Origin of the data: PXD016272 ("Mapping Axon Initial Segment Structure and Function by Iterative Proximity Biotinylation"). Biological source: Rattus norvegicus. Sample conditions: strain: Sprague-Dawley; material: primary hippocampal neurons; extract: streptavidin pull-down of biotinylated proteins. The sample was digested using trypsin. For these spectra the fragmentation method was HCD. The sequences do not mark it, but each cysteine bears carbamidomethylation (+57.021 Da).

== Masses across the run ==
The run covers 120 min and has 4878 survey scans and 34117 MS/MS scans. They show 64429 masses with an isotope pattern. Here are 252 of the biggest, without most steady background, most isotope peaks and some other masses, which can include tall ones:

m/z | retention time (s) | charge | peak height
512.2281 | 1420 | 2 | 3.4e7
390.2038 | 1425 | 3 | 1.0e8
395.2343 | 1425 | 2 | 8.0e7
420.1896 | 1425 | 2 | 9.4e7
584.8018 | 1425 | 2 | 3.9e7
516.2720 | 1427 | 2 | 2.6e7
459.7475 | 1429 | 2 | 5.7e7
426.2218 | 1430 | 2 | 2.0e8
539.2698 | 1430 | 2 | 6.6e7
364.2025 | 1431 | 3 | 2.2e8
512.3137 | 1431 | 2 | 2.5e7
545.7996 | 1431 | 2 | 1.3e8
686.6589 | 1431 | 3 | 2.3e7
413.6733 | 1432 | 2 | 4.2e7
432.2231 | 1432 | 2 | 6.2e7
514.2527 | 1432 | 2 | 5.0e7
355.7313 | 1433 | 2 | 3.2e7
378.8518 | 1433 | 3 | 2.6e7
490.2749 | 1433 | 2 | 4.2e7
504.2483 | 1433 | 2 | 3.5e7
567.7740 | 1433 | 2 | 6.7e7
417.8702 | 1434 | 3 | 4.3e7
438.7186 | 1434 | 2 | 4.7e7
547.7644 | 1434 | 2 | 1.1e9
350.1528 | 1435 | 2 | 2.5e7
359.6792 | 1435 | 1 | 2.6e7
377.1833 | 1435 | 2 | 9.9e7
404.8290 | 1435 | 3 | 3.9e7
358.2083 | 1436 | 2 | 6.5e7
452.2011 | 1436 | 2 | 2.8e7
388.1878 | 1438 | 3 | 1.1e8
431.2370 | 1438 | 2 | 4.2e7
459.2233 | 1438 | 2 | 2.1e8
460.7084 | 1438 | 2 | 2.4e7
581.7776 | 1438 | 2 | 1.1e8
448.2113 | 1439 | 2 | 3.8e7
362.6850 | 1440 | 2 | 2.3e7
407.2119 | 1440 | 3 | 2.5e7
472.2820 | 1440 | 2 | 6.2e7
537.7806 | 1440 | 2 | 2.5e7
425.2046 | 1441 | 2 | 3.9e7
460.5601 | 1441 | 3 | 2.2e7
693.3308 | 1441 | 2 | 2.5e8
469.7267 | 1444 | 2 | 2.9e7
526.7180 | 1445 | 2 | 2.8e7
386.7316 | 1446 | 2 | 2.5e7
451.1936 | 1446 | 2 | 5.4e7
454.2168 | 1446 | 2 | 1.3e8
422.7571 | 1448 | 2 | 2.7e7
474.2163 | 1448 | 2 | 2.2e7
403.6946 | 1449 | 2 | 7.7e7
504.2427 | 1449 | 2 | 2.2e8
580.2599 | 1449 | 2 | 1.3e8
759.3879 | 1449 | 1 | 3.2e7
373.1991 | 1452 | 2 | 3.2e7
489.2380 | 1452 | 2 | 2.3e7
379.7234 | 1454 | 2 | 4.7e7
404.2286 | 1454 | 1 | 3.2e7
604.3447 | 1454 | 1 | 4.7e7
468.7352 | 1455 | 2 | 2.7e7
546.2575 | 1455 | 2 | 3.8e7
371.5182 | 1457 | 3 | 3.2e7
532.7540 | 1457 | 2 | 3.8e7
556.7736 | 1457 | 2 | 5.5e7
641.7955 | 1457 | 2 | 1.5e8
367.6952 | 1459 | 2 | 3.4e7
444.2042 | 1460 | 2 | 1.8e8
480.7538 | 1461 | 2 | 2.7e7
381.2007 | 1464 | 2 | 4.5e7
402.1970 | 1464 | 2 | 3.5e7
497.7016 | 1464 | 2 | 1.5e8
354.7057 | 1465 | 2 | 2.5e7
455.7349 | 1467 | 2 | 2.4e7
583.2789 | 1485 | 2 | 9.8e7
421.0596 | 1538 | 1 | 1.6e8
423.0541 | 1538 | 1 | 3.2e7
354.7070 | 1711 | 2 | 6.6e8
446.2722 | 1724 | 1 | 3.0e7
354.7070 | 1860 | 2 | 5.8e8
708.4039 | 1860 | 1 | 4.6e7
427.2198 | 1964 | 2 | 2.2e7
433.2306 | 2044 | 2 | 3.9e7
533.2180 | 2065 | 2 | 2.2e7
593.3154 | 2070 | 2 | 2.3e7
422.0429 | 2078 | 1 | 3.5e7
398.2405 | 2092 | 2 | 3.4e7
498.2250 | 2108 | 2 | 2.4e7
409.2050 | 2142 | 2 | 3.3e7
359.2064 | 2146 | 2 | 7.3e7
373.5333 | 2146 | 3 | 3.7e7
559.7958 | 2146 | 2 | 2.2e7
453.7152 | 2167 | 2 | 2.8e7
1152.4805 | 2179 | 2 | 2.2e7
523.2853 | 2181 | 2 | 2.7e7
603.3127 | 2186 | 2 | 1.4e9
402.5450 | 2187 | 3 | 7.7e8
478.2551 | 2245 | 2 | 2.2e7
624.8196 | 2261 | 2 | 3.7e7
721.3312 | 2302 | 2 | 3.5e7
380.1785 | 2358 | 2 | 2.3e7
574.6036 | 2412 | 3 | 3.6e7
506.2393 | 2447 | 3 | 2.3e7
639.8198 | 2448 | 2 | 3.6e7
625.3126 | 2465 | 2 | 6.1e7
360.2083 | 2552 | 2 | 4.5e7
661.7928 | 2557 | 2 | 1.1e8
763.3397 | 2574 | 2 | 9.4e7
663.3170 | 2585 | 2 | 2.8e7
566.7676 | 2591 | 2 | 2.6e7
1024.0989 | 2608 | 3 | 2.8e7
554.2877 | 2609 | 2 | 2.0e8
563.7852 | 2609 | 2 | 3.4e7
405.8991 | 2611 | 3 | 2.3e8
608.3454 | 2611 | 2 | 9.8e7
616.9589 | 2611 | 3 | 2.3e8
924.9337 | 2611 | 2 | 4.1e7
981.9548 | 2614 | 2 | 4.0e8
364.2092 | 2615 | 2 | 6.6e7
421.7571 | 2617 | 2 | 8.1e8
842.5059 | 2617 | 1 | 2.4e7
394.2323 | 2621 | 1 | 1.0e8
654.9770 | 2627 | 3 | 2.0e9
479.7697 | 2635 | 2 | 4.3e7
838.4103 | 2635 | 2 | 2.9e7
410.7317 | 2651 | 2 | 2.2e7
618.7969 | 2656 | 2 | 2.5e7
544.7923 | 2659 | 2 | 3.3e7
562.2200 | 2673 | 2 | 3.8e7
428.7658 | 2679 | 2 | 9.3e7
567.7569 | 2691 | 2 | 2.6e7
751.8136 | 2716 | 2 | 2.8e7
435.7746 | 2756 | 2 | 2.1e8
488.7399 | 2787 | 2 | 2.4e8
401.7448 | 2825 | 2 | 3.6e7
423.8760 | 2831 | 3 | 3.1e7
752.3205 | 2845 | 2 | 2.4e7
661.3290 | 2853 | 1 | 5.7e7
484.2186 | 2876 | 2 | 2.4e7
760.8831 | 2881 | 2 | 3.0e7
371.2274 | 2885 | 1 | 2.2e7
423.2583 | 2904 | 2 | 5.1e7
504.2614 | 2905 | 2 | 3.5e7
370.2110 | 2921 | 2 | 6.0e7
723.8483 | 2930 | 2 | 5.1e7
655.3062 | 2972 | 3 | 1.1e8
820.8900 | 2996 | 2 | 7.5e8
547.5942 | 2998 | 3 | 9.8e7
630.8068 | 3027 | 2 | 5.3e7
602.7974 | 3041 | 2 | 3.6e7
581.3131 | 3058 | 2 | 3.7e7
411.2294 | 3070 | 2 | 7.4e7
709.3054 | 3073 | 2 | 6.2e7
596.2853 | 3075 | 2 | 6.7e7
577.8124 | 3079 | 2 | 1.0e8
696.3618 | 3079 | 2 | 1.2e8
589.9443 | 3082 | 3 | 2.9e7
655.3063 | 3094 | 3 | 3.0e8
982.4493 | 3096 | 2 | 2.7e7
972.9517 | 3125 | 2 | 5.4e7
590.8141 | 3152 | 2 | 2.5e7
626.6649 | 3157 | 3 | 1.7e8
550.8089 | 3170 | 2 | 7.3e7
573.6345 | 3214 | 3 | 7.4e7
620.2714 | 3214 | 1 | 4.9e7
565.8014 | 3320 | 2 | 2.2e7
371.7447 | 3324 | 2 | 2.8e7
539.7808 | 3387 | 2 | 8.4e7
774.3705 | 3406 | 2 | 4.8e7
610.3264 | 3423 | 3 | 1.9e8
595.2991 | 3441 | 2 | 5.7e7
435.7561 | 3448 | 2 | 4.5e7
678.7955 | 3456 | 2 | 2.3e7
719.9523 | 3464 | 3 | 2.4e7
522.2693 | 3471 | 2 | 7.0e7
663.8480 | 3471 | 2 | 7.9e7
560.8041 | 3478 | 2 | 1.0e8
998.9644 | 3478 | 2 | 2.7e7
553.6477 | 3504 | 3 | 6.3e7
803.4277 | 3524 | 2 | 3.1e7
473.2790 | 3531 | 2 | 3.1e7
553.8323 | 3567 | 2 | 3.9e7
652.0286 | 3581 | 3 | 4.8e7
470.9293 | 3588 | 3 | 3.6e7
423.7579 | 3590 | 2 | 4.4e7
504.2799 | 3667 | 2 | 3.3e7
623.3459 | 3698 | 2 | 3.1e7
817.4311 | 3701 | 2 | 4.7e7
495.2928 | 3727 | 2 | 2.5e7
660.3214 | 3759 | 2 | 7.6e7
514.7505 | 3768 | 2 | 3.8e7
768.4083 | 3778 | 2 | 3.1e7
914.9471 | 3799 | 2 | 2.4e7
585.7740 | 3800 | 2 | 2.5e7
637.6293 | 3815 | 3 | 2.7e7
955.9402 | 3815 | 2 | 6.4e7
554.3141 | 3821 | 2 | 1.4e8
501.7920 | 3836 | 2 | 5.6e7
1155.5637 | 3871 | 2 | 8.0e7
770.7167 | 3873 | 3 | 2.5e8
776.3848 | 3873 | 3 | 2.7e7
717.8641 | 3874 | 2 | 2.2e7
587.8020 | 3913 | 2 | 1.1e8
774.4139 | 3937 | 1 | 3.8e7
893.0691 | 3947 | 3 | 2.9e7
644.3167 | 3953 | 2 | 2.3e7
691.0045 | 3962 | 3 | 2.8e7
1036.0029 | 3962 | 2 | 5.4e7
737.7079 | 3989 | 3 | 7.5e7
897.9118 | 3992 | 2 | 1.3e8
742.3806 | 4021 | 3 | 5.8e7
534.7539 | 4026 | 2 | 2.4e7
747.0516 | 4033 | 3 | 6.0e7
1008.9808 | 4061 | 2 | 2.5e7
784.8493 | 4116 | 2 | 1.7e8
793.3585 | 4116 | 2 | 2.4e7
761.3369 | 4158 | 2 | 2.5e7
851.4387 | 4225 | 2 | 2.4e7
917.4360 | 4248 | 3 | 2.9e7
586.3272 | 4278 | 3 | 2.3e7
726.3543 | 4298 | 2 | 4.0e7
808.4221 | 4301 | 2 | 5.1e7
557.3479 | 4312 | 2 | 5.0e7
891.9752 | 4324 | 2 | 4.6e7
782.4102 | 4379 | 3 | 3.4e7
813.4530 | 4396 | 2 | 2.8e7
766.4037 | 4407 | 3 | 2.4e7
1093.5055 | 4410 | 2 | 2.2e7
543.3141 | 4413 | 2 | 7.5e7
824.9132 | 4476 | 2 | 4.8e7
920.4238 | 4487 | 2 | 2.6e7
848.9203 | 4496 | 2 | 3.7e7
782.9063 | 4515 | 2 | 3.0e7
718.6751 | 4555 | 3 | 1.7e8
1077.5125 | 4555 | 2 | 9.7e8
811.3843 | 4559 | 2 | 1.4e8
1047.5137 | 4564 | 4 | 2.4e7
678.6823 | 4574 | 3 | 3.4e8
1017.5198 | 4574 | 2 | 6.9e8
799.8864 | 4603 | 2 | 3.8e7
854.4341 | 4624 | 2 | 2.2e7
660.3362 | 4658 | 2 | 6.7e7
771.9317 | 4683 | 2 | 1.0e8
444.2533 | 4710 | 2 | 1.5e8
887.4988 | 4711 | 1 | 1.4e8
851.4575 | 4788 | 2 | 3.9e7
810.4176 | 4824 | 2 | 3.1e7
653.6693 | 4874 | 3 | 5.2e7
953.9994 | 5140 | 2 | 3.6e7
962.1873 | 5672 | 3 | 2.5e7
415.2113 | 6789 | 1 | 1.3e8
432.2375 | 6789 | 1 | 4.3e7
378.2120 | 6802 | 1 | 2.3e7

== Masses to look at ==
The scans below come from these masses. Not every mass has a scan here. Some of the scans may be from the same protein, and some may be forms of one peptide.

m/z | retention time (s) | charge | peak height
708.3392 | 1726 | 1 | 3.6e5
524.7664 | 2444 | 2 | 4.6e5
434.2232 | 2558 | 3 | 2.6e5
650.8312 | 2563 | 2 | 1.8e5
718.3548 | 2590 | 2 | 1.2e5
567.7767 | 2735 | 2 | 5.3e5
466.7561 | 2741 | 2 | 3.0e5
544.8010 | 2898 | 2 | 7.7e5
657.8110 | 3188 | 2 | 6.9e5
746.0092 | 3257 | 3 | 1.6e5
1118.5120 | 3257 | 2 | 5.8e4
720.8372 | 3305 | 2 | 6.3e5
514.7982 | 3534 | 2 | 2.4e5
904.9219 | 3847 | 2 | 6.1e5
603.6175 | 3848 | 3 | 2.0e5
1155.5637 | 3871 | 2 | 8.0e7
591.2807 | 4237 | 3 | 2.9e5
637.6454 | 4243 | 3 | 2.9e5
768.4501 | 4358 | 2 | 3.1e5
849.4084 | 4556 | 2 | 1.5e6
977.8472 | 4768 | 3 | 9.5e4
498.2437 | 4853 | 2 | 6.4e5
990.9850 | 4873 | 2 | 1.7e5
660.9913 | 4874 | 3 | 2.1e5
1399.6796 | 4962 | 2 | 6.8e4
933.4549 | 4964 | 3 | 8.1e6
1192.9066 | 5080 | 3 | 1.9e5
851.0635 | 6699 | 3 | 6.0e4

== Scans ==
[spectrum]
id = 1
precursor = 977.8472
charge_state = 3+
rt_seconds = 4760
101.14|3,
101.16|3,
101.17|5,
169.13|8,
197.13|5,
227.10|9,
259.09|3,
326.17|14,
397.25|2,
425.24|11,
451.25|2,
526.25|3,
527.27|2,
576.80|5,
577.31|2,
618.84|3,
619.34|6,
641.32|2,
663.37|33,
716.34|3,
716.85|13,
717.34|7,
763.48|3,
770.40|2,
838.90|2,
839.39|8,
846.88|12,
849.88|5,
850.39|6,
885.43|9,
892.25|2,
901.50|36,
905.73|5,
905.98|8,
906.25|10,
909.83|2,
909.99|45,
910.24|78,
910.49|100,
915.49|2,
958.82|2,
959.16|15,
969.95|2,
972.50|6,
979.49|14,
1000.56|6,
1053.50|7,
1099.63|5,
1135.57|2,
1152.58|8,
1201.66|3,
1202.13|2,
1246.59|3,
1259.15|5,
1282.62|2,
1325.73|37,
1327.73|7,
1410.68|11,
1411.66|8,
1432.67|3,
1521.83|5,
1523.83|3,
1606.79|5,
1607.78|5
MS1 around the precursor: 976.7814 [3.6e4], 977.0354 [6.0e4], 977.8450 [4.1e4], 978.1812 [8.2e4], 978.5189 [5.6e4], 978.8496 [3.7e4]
Fragment ions: y5 at 577.31; y8 +PVQ at 901.50; y8++ at 451.25; y9 +V at 1000.56; y10 +V at 1099.63; y12 +PE at 1325.73; y12++ at 663.37; y14 +PV at 1521.83; b8 at 770.40; b9 +D at 885.43; b11 +PA at 1053.50; b12 +V at 1152.58; b14 +EE at 1410.68; b16 +PV at 1606.79; b12-NH3 at 1135.57; internal EPV at 326.17; internal VPEV at 425.24; internal PAVEE at 526.25; b16 M+1 at 1607.78
ID: QAALLGSEDPAVEEPVPEVVPVQVETTK (very likely)

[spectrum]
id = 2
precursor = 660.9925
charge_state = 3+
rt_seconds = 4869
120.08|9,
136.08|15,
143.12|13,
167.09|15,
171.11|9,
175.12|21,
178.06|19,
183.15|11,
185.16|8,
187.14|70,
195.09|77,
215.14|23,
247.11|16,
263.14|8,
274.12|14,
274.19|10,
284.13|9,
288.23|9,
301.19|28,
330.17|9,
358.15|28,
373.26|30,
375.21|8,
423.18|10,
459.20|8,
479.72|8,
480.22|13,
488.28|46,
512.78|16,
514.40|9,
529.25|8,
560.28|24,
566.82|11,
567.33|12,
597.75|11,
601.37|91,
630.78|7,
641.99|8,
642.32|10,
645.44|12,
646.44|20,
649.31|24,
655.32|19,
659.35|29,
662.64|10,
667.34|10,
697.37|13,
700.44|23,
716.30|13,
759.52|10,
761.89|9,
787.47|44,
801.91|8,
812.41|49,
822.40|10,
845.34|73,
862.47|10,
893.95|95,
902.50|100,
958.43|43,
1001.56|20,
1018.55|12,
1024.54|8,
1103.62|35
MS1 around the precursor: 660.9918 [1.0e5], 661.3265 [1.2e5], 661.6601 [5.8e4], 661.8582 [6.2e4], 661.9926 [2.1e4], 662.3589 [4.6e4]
Fragment ions: y1 +R at 175.12; y2 +V at 274.19; y3 +V at 373.26; y4 +D at 488.28; y5 +L at 601.37; y5++ at 301.19; y6 +V at 700.44; y7 +S at 787.47; y13++ at 697.37; y14++ +E at 761.89; y15++ +T at 812.41; y16++ +Y at 893.95; y17+++ +H at 641.99; b2 +GH at 195.09; b3 +Y at 358.15; b4 +T at 459.20; b7 +EGA at 716.30; b8 +E at 845.34; b8++ at 423.18; b9 +L at 958.43; b9++ at 479.72; b10++ +V at 529.25; b11++ +D[Cation:Na] at 597.75; a2 at 167.09; p-NH3+++ at 655.32; imm Y at 136.08; y17+++ M+1 at 642.32
ID: GHYTEGAELVDSVLDVVR, carrying a sodium ion in place of a proton (+21.982 Da) at an undetermined site (very likely)

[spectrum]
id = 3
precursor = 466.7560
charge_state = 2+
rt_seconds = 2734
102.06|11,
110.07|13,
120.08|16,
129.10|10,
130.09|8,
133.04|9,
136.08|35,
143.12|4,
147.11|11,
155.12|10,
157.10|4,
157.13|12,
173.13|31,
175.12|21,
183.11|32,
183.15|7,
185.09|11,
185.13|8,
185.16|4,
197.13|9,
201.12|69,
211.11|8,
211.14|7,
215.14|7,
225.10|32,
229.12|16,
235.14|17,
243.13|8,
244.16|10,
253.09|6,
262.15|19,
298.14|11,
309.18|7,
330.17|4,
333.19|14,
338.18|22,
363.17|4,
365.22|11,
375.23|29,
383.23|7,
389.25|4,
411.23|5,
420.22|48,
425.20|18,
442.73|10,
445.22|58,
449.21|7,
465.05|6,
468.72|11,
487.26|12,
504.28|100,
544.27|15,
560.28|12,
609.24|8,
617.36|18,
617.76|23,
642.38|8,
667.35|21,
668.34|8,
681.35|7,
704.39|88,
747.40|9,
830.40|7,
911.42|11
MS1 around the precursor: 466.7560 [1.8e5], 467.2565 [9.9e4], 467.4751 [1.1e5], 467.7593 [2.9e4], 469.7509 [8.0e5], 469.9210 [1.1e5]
Fragment ions: y1 +R at 175.12; y2 +S at 262.15; y3 +I at 375.23; y4 +E at 504.28; y5 +I at 617.36; y5++ at 309.18; y6 +S at 704.39; b2 +EV at 229.12; b2-H2O at 211.11; b3-H2O at 298.14; b4-H2O at 411.23; a1 at 102.06; a2 at 201.12; internal SIE at 330.17
ID: EVSIEISR (near certain)
Likely co-fragmented peptide: SHLLNCCPHDVLSGTR (4+), giving b2 at 225.10; y3 at 333.19; b3 at 338.18; y4 at 420.22; y7 at 747.40

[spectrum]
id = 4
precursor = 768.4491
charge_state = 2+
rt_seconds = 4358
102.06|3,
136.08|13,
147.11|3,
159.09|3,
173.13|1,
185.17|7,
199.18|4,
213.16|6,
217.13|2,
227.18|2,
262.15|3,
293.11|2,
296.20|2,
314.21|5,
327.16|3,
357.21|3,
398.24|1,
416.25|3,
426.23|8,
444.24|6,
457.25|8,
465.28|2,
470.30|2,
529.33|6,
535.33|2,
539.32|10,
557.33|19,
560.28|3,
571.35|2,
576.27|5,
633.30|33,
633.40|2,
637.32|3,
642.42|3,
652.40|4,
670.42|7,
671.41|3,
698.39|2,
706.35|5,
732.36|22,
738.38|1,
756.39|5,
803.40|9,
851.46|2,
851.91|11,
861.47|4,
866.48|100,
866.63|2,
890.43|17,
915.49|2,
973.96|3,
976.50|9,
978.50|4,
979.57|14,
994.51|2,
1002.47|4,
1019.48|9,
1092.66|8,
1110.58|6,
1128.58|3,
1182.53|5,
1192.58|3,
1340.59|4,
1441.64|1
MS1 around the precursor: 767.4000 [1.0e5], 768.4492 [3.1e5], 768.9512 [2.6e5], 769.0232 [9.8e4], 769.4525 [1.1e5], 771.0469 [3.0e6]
Fragment ions: y4 at 457.25; y7 +GAI at 698.39; y9 +PA at 866.48; y10 +I at 979.57; y11 +L at 1092.66; b5 at 444.24; b6 +L at 557.33; b7 +I at 670.42; b5-H2O at 426.23; b6-H2O at 539.32; b7-H2O at 652.40; a5 at 416.25; a6 at 529.33; a7 at 642.42; internal LL-CO at 199.18; internal LL at 227.18; internal SLL-H2O at 296.20; internal SLL at 314.21; internal GVSL at 357.21
ID: SGVSLLIPAGAIPQGR (very likely)

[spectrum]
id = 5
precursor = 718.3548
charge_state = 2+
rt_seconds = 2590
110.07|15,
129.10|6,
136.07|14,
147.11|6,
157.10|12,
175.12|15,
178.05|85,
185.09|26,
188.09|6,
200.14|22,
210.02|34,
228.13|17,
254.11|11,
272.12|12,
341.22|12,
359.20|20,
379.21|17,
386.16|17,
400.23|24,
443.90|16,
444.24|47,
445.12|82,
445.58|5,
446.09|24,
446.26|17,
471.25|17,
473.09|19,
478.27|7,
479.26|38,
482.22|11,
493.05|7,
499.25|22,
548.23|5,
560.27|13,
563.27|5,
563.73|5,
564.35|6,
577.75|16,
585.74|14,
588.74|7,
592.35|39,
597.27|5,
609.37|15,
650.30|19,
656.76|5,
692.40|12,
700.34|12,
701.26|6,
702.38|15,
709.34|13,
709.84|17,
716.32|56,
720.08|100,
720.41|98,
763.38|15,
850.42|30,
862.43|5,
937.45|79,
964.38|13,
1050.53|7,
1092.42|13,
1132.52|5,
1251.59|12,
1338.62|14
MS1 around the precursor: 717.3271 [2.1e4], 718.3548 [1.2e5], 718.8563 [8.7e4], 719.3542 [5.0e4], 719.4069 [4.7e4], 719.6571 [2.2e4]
Fragment ions: y1 +R at 175.12; y5 at 563.27; y6 +S at 650.30; y7 +L at 763.38; y8 +S at 850.42; y9 +S at 937.45; y10 +L at 1050.53; y12 +SN at 1251.59; y13 +S at 1338.62; b2 +PS at 185.09; b3 +S at 272.12; b4 +N at 386.16; b5 +L at 499.25; b12 at 1132.52; b3-H2O at 254.11; b5-NH3 at 482.22; a2 at 157.10; a5 at 471.25; p-H2O++ at 709.34; p-NH3++ at 709.84
ID: PSSNLSSLSTASER (near certain)

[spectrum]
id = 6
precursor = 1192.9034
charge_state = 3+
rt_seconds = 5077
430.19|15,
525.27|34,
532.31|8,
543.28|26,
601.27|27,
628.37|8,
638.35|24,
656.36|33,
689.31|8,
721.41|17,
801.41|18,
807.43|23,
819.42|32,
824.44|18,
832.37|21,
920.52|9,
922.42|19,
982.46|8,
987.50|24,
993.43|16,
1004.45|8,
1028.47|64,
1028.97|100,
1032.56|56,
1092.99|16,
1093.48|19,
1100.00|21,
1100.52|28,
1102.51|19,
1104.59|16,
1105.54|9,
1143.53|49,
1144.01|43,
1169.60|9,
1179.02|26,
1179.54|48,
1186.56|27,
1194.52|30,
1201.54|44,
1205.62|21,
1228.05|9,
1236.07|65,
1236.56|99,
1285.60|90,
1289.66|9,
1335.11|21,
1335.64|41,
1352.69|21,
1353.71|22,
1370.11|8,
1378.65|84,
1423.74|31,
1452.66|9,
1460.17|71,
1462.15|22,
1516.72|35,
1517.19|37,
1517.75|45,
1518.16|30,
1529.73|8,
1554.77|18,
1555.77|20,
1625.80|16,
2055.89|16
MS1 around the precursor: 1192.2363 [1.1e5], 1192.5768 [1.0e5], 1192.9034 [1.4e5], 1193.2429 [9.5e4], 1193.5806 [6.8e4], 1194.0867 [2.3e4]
Fragment ions: y7 at 721.41; y10 +PVD at 1032.56; y11 +H at 1169.60; y17++ at 922.42; y19++ +PD at 1028.47; y20++ +E at 1092.99; y21++ +T at 1143.53; y22++ +A at 1179.02; y23++ +N at 1236.07; y24++ +V at 1285.60; y25++ +V at 1335.11; y26++ +S at 1378.65; y27++ +Y at 1460.17; y28++ +L at 1516.72; b5 at 430.19; b6 +L at 543.28; b7 +L at 656.36; b8 +Y at 819.42; b11 +SVV at 1104.59; b13 +NA at 1289.66; b26++ at 1370.11; b6-H2O at 525.27; b7-H2O at 638.35; b8-H2O at 801.41; b10-H2O at 987.50; a7 at 628.37; p-NH3+++ at 1186.56; y19++ M+1 at 1028.97
ID: LGDGSLLYSVVNATEPDADEEETHPVDLSSLSSK isolated at M+2 (very likely)

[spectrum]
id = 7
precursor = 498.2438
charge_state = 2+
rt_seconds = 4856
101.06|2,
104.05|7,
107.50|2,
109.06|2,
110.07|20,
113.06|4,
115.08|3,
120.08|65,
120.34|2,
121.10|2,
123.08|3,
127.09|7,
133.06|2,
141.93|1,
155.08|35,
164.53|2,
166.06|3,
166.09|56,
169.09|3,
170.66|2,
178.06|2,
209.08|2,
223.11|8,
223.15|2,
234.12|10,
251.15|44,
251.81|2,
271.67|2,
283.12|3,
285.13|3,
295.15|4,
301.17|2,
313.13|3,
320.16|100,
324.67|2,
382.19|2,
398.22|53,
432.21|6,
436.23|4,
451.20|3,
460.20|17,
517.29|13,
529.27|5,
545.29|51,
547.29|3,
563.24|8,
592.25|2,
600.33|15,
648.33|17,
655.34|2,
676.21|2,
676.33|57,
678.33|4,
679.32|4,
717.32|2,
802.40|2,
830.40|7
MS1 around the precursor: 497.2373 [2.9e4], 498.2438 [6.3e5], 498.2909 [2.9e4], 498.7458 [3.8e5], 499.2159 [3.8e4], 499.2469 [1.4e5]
Fragment ions: y1 +F at 166.09; y2 +G at 223.11; y3 +P at 320.16; y4 +M at 451.20; b2 +LH at 251.15; b3 +F at 398.22; b4 +F at 545.29; b5 +M at 676.33; b7 +PG at 830.40; a2 at 223.15; a4 at 517.29; a5 at 648.33; a7 at 802.40; internal PG-CO at 127.09; internal PG at 155.08; internal HF at 285.13; internal FF at 295.15; internal HFF at 432.21; internal HFFM at 563.24; imm M at 104.05; imm H at 110.07; imm F at 120.08
ID: LHFFMPGF (near certain)

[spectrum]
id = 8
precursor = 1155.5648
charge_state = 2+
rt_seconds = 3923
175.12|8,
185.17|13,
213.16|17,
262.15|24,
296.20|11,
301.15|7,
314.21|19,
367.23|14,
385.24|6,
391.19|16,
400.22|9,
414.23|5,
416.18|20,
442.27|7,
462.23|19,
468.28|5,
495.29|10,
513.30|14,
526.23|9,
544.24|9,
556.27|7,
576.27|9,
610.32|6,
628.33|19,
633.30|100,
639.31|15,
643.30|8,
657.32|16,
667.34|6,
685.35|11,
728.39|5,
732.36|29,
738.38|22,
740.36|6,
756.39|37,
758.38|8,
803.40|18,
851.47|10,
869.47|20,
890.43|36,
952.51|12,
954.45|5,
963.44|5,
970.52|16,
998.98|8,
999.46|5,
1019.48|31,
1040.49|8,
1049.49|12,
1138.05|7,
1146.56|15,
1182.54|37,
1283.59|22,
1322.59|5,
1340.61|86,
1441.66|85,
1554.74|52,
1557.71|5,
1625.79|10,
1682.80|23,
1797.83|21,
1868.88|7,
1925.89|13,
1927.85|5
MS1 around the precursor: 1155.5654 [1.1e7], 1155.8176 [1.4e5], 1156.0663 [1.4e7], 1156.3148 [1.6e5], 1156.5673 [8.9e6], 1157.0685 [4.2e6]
Fragment ions: y1 +R at 175.12; y11 at 1340.61; y13 +TI at 1554.74; y16 +GTR at 1868.88; y17++ +Q at 998.98; b7 at 756.39; b9 +TI at 970.52; y11-H2O at 1322.59; b7-H2O at 738.38; b9-H2O at 952.51; p-H2O++ at 1146.56
ID: ELAQGTRTIDEVTEM[Dioxidation]DSVKR (long shot)

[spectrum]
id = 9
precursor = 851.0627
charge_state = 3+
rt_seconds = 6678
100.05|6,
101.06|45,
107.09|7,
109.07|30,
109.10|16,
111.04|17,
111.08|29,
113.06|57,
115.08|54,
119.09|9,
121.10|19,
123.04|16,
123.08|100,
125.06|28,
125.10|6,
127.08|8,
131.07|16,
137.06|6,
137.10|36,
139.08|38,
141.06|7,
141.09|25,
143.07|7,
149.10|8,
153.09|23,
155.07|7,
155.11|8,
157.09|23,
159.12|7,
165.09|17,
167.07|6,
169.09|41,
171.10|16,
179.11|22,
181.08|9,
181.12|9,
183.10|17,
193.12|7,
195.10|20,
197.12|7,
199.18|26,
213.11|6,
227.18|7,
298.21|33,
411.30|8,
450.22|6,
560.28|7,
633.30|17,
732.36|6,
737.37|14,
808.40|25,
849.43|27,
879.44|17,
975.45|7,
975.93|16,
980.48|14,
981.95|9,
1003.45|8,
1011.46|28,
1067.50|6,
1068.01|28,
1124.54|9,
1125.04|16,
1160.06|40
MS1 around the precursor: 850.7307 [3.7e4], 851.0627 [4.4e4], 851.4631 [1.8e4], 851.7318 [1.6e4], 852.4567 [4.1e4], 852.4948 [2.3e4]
Fragment ions: nothing assigned
ID: no peptide assigned

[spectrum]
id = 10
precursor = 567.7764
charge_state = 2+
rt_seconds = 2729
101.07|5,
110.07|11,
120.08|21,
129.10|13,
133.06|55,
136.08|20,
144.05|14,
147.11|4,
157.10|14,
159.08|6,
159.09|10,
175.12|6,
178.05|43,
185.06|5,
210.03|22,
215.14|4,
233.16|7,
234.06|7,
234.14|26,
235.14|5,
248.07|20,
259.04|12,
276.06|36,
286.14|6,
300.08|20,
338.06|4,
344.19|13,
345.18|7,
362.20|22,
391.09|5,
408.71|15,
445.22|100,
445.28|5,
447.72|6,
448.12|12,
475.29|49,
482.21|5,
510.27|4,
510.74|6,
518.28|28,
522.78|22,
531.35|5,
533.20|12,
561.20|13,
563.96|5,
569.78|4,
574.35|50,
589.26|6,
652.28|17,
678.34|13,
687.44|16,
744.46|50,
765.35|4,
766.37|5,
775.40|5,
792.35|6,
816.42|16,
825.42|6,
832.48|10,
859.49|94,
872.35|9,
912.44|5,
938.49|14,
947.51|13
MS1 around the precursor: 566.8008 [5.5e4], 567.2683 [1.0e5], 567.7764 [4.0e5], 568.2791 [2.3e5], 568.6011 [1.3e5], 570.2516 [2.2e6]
Fragment ions: y1 +K at 147.11; y2 +S at 234.14; y3 +Q at 362.20; y4 +L at 475.29; y5 +V at 574.35; y6 +L at 687.44; y7 +G at 744.46; y8 +D at 859.49; y9++ +C at 510.27; b2 +DC at 276.06; b3 +D at 391.09; b4 +G at 448.12; b5 +L at 561.20; y1-H2O at 129.10; y3-H2O at 344.19; y3-NH3 at 345.18; a2 at 248.07; a5 at 533.20; internal DGL at 286.14; imm Q at 101.07
ID: DCDGLVLQSK (near certain)

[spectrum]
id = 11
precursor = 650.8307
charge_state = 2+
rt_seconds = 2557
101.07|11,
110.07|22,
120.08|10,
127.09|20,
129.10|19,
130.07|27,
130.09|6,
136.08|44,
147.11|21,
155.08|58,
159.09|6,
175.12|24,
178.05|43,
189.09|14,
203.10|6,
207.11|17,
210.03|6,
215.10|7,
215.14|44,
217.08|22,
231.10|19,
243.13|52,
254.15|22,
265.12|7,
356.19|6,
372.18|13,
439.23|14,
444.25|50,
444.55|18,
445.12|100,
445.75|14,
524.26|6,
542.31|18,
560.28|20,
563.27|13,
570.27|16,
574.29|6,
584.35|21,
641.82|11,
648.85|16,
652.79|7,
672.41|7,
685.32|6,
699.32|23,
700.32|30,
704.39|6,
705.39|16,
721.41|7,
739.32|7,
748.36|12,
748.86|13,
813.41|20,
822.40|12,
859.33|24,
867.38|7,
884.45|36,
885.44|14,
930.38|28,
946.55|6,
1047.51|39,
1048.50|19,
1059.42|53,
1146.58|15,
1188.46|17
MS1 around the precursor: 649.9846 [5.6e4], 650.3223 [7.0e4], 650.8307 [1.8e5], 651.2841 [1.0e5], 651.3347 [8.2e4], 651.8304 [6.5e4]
Fragment ions: y1 +K at 147.11; y5 at 563.27; y6 +H at 700.32; y7 +L at 813.41; y8 +A at 884.45; y9 +Y at 1047.51; y9++ at 524.26; y10 +V at 1146.58; b2 +GP at 155.08; b3 +V at 254.15; y1-H2O at 129.10; y1-NH3 at 130.09; a2 at 127.09; p-H2O++ at 641.82; imm H at 110.07; imm Y at 136.08
ID: GPVYALHDVSDK (near certain)

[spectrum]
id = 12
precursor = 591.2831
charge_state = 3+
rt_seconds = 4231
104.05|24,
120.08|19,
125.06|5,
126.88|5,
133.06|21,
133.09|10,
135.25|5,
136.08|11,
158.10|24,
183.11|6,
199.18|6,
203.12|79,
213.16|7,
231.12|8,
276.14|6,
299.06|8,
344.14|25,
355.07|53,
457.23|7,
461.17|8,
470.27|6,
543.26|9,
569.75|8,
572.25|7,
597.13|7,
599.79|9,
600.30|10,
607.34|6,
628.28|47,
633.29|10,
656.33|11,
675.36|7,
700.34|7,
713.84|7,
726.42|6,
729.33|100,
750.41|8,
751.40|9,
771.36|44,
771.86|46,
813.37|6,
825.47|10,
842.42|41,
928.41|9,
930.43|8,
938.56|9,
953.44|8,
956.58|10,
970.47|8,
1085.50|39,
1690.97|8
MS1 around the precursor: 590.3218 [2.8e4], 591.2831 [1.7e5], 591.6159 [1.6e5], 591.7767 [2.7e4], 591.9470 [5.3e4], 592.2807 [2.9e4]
Fragment ions: y6 at 628.28; y7 +T at 729.33; y8 +I at 842.42; y9 +Q at 970.47; y10 +D at 1085.50; y10++ at 543.26; y11++ +L at 599.79; y12++ +L at 656.33; y13++ +D at 713.84; y14++ +D at 771.36; b2 +MV at 231.12; b4 +DD at 461.17; b8 at 930.43; y9-NH3 at 953.44; a2 at 203.12; internal DDL at 344.14; internal DDLL at 457.23; imm M at 104.05; y11++ M+1 at 600.30; y14++ M+1 at 771.86
ID: MVDDLLDQITGGDHSR (near certain)

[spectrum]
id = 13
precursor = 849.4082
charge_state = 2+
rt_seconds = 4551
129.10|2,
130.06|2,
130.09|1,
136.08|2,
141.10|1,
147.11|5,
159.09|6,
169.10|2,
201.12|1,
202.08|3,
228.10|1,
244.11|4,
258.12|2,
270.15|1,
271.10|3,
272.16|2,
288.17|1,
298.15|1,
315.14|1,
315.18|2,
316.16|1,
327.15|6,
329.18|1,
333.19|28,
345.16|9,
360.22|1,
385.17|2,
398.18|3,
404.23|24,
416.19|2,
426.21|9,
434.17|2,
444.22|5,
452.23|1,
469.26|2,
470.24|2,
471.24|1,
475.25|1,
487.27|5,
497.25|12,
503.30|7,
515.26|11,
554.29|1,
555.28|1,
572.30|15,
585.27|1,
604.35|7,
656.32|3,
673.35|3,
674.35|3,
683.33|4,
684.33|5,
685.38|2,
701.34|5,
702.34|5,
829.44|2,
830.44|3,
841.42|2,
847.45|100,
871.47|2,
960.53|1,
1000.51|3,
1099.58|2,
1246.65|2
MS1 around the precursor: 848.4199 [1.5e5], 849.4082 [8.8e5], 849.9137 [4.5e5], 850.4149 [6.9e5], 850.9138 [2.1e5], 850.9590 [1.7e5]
Fragment ions: nothing assigned
ID: unknown

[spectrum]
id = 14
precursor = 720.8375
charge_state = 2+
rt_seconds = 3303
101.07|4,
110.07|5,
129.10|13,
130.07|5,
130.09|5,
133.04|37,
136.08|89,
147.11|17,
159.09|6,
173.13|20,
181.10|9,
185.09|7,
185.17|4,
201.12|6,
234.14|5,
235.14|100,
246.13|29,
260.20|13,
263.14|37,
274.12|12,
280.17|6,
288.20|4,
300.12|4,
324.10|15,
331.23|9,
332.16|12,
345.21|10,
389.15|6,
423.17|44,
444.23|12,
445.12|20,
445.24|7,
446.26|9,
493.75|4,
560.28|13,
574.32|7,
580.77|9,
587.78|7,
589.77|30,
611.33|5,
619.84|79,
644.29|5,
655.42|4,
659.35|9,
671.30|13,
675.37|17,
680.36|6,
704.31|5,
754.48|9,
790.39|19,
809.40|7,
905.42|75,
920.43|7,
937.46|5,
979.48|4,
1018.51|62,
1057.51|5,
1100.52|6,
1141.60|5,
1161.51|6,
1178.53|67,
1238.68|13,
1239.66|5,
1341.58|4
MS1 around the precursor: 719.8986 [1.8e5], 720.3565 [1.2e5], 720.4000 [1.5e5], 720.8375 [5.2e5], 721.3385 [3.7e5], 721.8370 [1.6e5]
Fragment ions: y1 +K at 147.11; y2 +L at 260.20; y3 +A at 331.23; y4 +D at 446.26; y5 +Q at 574.32; y6 +T at 675.37; y7 +D at 790.39; y8 +D at 905.42; y9 +L at 1018.51; y10 +C at 1178.53; y10++ at 589.77; y11++ +Y at 671.30; b2 +VY at 263.14; b3 +C at 423.17; y1-H2O at 129.10; y1-NH3 at 130.09; y10-NH3 at 1161.51; y10-H2O++ at 580.77; a2 at 235.14; internal CL-CO at 246.13; internal CL at 274.12; internal YC at 324.10; internal CLD at 389.15; imm Q at 101.07; imm C(cam) at 133.04; imm Y at 136.08
ID: VYCLDDTQDALK (near certain)

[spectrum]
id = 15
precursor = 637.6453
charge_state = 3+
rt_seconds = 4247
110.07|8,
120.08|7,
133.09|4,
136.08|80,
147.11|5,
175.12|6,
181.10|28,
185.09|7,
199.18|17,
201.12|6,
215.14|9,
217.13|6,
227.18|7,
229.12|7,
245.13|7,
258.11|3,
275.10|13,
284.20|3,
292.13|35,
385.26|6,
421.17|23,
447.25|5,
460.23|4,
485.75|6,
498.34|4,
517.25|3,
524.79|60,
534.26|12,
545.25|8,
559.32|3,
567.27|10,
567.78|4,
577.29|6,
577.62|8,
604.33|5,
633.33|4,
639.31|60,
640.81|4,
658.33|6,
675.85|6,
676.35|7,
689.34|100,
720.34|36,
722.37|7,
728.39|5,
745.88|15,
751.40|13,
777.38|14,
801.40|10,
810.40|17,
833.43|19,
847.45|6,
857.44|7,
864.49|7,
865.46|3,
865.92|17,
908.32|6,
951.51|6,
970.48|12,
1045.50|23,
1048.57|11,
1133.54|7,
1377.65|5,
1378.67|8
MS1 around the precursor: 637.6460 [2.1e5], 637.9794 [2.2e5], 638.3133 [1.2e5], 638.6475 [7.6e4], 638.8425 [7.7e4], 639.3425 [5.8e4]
Fragment ions: y1 +R at 175.12; y6 at 720.34; y7 +I at 833.43; y8 +H at 970.48; y8++ at 485.75; y9 +Y at 1133.54; y9++ at 567.27; y10++ +F at 640.81; y12++ +IP at 745.88; y13++ +E at 810.40; b2 +YQ at 292.13; b3 +E at 421.17; b4 +I at 534.26; b10 at 1377.65; b10++ at 689.34; y13-H2O++ at 801.40; y14-NH3++ at 865.92; b2-NH3 at 275.10; internal PF-CO at 217.13; internal PF at 245.13; internal QE at 258.11; internal PFYH at 545.25; internal PFYHI at 658.33; imm H at 110.07; imm F at 120.08; imm Y at 136.08
ID: YQEIPFYHIWSGSQR (near certain)

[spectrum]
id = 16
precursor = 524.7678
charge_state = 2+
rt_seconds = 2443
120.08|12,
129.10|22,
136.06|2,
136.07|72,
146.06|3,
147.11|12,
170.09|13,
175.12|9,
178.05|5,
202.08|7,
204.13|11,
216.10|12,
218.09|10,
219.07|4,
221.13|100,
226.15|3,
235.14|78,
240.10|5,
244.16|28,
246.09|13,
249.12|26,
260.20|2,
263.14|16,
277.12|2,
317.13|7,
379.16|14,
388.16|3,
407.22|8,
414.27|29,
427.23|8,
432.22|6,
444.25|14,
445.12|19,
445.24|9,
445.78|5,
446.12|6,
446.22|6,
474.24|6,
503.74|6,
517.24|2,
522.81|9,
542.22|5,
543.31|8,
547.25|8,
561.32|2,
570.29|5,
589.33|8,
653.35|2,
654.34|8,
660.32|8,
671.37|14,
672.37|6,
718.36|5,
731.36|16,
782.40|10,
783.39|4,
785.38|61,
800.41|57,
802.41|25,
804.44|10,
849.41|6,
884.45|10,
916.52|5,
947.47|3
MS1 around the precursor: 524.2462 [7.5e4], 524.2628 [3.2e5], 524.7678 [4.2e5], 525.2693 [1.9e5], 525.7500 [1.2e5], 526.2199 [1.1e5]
Fragment ions: y1 +K at 147.11; y2 +G at 204.13; y4 +PL at 414.27; y5 +E at 543.31; y6 +Q at 671.37; y7 +E at 800.41; y8 +F at 947.47; y8++ at 474.24; b2 +TF at 249.12; y1-H2O at 129.10; y6-H2O at 653.35; y6-NH3 at 654.34; y7-H2O at 782.40; y7-NH3 at 783.39; a2 at 221.13; imm F at 120.08
ID: TFEQEPLGK (near certain)

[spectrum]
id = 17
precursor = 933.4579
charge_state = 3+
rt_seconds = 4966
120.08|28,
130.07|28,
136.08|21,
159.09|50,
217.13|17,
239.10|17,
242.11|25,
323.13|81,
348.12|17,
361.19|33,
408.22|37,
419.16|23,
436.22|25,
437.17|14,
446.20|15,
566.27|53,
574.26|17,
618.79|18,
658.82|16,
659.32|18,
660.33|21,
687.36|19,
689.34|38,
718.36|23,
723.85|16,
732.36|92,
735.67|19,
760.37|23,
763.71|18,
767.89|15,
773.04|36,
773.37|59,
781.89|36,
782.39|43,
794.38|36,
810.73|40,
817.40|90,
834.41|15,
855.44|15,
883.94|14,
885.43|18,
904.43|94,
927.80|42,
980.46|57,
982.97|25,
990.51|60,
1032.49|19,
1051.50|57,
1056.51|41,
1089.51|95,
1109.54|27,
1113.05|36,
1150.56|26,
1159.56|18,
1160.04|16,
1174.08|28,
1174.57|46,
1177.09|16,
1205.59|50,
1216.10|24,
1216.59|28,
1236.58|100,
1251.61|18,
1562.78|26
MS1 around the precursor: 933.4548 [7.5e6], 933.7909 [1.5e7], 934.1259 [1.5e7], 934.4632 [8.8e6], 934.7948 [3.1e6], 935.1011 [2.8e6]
Fragment ions: y6 at 689.34; y7 +A at 760.37; y8 +G at 817.40; y9 +S at 904.43; y10 +Q at 1032.49; y11 +G at 1089.51; y12 +F at 1236.58; y12++ at 618.79; y18++ at 982.97; y19++ +F at 1056.51; y20++ +I at 1113.05; y21++ +Q at 1177.09; y22++ +G at 1205.59; y24+++ +PF at 885.43; b3 +SGP at 242.11; b5 +FG at 446.20; b6 +Q at 574.26; b8 +IF at 834.41; b9 +R at 990.51; b12++ +PDN at 658.82; b13++ +F at 732.36; b14 +V at 1562.78; b14++ at 781.89; b16++ +FG at 883.94; y13-H2O++ at 659.32; b13-NH3++ at 723.85; b14-NH3++ at 773.37; internal NFV at 361.19; imm F at 120.08; imm W at 159.09; b14++ M+1 at 782.39
ID: SGPFGQIFRPDNFVFGQSGAGNNWAK (very likely)

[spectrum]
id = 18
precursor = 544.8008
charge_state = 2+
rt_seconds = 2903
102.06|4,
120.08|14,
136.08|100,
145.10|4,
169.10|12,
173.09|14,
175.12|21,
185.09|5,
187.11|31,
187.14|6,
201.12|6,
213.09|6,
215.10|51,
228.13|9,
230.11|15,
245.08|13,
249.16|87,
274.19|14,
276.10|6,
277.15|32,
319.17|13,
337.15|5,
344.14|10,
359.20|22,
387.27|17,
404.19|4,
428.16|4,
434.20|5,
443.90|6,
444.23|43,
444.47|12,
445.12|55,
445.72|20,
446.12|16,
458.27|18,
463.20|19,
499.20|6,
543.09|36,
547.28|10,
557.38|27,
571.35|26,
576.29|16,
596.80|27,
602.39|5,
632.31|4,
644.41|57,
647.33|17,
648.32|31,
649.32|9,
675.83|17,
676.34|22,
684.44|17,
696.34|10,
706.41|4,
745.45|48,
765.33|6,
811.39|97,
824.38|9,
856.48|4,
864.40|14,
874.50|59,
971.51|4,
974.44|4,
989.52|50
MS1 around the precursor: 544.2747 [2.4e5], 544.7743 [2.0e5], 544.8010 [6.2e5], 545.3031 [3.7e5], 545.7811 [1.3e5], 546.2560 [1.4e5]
Fragment ions: y1 +R at 175.12; y2 +V at 274.19; y3 +I at 387.27; y5 +GL at 557.38; y6 +S at 644.41; y7 +T at 745.45; y8 +E at 874.50; y9 +D at 989.52; b2 +VD at 215.10; b3 +E at 344.14; y8-H2O at 856.48; y9-H2O at 971.51; a2 at 187.11; imm E at 102.06
ID: VDETSGLIVR (near certain)
Likely co-fragmented peptide: YIYTIDGSR (2+), giving b2 at 277.15; y3 at 319.17; y4 at 434.20; y5 at 547.28; y7 at 811.39

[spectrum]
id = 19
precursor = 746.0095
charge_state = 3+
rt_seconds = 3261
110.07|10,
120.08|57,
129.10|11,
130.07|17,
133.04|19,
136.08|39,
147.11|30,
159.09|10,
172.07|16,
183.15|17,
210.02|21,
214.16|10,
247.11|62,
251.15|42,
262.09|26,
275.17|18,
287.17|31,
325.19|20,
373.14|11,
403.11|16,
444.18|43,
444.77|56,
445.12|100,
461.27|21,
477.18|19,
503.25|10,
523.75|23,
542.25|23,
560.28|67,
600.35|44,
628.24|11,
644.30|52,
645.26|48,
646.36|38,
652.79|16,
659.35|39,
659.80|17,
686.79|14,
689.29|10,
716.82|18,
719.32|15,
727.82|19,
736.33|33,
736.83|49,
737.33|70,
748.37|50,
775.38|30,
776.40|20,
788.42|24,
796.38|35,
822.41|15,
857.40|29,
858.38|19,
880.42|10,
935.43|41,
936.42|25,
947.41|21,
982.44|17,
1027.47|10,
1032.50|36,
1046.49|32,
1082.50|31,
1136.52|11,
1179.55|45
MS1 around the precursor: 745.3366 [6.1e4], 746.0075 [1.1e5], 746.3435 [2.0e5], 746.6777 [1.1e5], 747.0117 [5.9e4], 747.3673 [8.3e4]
Fragment ions: y1 +K at 147.11; y2 +Q at 275.17; y4 +SV at 461.27; y6 +GQ at 646.36; y7 +E at 775.38; y8 +C at 935.43; y9 +F at 1082.50; y15++ at 796.38; y17++ +PA at 880.42; b2 +TC at 262.09; b4 +TN at 477.18; b6 +PA at 645.26; y1-H2O at 129.10; b6-NH3 at 628.24; b12-H2O at 1136.52; internal PLN at 325.19; imm F at 120.08; imm C(cam) at 133.04
ID: TCTNPAPLNGGAFCEGQSVQK (near certain)

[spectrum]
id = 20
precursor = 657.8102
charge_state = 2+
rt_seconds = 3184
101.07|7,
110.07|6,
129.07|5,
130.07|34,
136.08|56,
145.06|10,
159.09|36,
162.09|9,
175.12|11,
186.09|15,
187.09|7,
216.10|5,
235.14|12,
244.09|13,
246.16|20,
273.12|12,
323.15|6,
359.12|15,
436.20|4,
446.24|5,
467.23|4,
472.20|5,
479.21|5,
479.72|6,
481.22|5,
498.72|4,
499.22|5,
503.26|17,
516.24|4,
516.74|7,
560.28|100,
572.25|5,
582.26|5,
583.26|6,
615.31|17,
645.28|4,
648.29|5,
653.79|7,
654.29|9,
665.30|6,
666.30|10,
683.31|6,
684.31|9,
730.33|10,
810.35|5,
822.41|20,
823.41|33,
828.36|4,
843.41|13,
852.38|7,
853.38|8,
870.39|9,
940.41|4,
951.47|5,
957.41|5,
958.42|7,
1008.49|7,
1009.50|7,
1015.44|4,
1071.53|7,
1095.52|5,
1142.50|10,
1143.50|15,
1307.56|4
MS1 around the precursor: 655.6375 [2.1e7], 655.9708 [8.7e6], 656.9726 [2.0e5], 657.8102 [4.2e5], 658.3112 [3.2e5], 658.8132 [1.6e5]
Fragment ions: y1 +R at 175.12; y5 at 615.31; y6 +D at 730.33; y7 +I at 843.41; y9 +DI at 1071.53; b2 +NE at 244.09; b3 +D at 359.12; b4 +I at 472.20; y2-NH3 at 273.12; a2 at 216.10
ID: NEDIIDPVEDR (very likely)

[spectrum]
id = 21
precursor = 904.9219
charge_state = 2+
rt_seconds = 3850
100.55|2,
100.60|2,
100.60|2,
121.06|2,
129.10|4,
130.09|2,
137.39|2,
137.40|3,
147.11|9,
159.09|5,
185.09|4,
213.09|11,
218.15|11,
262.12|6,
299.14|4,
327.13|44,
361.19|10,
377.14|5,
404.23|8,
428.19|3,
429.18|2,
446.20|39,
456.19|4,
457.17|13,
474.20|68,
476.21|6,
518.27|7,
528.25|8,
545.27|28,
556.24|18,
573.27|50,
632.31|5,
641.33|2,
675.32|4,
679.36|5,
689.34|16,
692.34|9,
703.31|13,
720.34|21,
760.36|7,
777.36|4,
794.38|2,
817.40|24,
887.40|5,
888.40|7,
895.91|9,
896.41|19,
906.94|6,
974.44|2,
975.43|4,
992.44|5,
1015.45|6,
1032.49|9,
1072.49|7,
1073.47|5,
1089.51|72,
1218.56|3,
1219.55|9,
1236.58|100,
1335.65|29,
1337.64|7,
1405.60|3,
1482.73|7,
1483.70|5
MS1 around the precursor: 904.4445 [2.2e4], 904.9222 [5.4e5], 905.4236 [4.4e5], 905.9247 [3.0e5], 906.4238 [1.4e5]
Relative to scan 17, the neutral mass is about 989.52 Da lighter. The peaks in common include scan 17's y6, y8, y10, y11 and y12. Shifted by that mass: scan 17's b14 to 573.27 (b5 here).
Fragment ions: y1 +K at 147.11; y2 +A at 218.15; y3 +W at 404.23; y4 +N at 518.27; y5 +N at 632.31; y6 +G at 689.34; y8 +GA at 817.40; y10 +QS at 1032.49; y11 +G at 1089.51; y12 +F at 1236.58; y13 +V at 1335.65; b2 +PD at 213.09; b3 +N at 327.13; b4 +F at 474.20; b5 +V at 573.27; b6 +F at 720.34; b7 +G at 777.36; b9 +QS at 992.44; b14 at 1405.60; y1-H2O at 129.10; y1-NH3 at 130.09; y10-NH3 at 1015.45; y12-H2O at 1218.56; y12-NH3 at 1219.55; b4-H2O at 456.19; b4-NH3 at 457.17; b5-NH3 at 556.24; b6-NH3 at 703.31; b8-H2O at 887.40; b8-NH3 at 888.40; b9-H2O at 974.44; b9-NH3 at 975.43; a2 at 185.09; a3 at 299.14; a4 at 446.20; a5 at 545.27; a6 at 692.34; p-H2O++ at 895.91; p-NH3++ at 896.41; internal NF at 262.12; internal NFV at 361.19; internal DNF at 377.14; internal DNFV at 476.21; imm W at 159.09
ID: PDNFVFGQSGAGNNWAK (near certain)

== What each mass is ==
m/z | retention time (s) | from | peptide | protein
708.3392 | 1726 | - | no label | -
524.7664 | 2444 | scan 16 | TFEQEPLGK | Unc5c
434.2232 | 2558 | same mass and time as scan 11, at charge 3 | GPVYALHDVSDK | Unc5c
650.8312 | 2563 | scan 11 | GPVYALHDVSDK | Unc5c
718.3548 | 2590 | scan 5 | PSSNLSSLSTASER | Brd9
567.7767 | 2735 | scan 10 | DCDGLVLQSK | Unc5c
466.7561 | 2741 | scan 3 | EVSIEISR | Unc5c
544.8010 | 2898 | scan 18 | VDETSGLIVR | Unc5c
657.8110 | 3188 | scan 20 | NEDIIDPVEDR | Unc5c
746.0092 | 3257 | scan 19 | TCTNPAPLNGGAFCEGQSVQK | Unc5c
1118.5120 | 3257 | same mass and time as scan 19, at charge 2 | TCTNPAPLNGGAFCEGQSVQK | Unc5c
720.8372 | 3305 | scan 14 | VYCLDDTQDALK | Unc5c
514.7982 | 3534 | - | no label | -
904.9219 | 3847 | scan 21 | PDNFVFGQSGAGNNWAK | Tubb2a (or a close relative)
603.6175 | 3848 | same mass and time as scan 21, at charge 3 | PDNFVFGQSGAGNNWAK | Tubb2a (or a close relative)
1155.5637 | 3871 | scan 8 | ELAQGTRTIDEVTEM[Dioxidation]DSVKR (only a guess) | Eppk1, if the peptide is right
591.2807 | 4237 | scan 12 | MVDDLLDQITGGDHSR | Brd9
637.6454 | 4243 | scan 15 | YQEIPFYHIWSGSQR | Unc5c
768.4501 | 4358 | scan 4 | SGVSLLIPAGAIPQGR | Unc5c
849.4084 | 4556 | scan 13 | no label | -
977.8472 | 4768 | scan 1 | QAALLGSEDPAVEEPVPEVVPVQVETTK | Brd9
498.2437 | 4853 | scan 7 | LHFFMPGF | Tubb2a (or a close relative)
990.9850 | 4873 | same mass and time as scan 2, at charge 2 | GHYTEGAELVDSVLDVVR plus a sodium ion in place of a proton (+21.982 Da), site not determined | Tubb2a (or a close relative)
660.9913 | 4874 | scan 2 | GHYTEGAELVDSVLDVVR + a sodium ion in place of a proton (+21.982 Da) (site open) | Tubb2a (or a close relative)
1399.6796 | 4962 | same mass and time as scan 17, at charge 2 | SGPFGQIFRPDNFVFGQSGAGNNWAK | Tubb2a (or a close relative)
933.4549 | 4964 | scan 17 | SGPFGQIFRPDNFVFGQSGAGNNWAK | Tubb2a (or a close relative)
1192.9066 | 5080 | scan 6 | LGDGSLLYSVVNATEPDADEEETHPVDLSSLSSK isolated at M+2 | Brd9
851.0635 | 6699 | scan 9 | no label | -

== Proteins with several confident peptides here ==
- Scans 1, 5, 6 and 12: 4 peptides of Bromodomain-containing protein 9 (Brd9, D4ACF5). These scans cover residues 404-431, 493-526, 603-618 and 710-723 of its 761 residues.
- Scans 2, 7, 17 and 21: 4 peptides of Tubulin beta-2A chain (Tubb2a, P85108). These scans cover residues 78-121 and 263-270 of its 445 residues. Each could also come from a close relative.
- Scans 3, 4, 10, 11, 14, 15, 16, 18, 19 and 20: 10 peptides of Netrin receptor UNC5C (Unc5c, Q761X5). These scans cover residues 111-128, 168-176, 204-214, 286-306, 351-360, 451-462, 548-563, 701-712 and 761-775 of its 931 residues.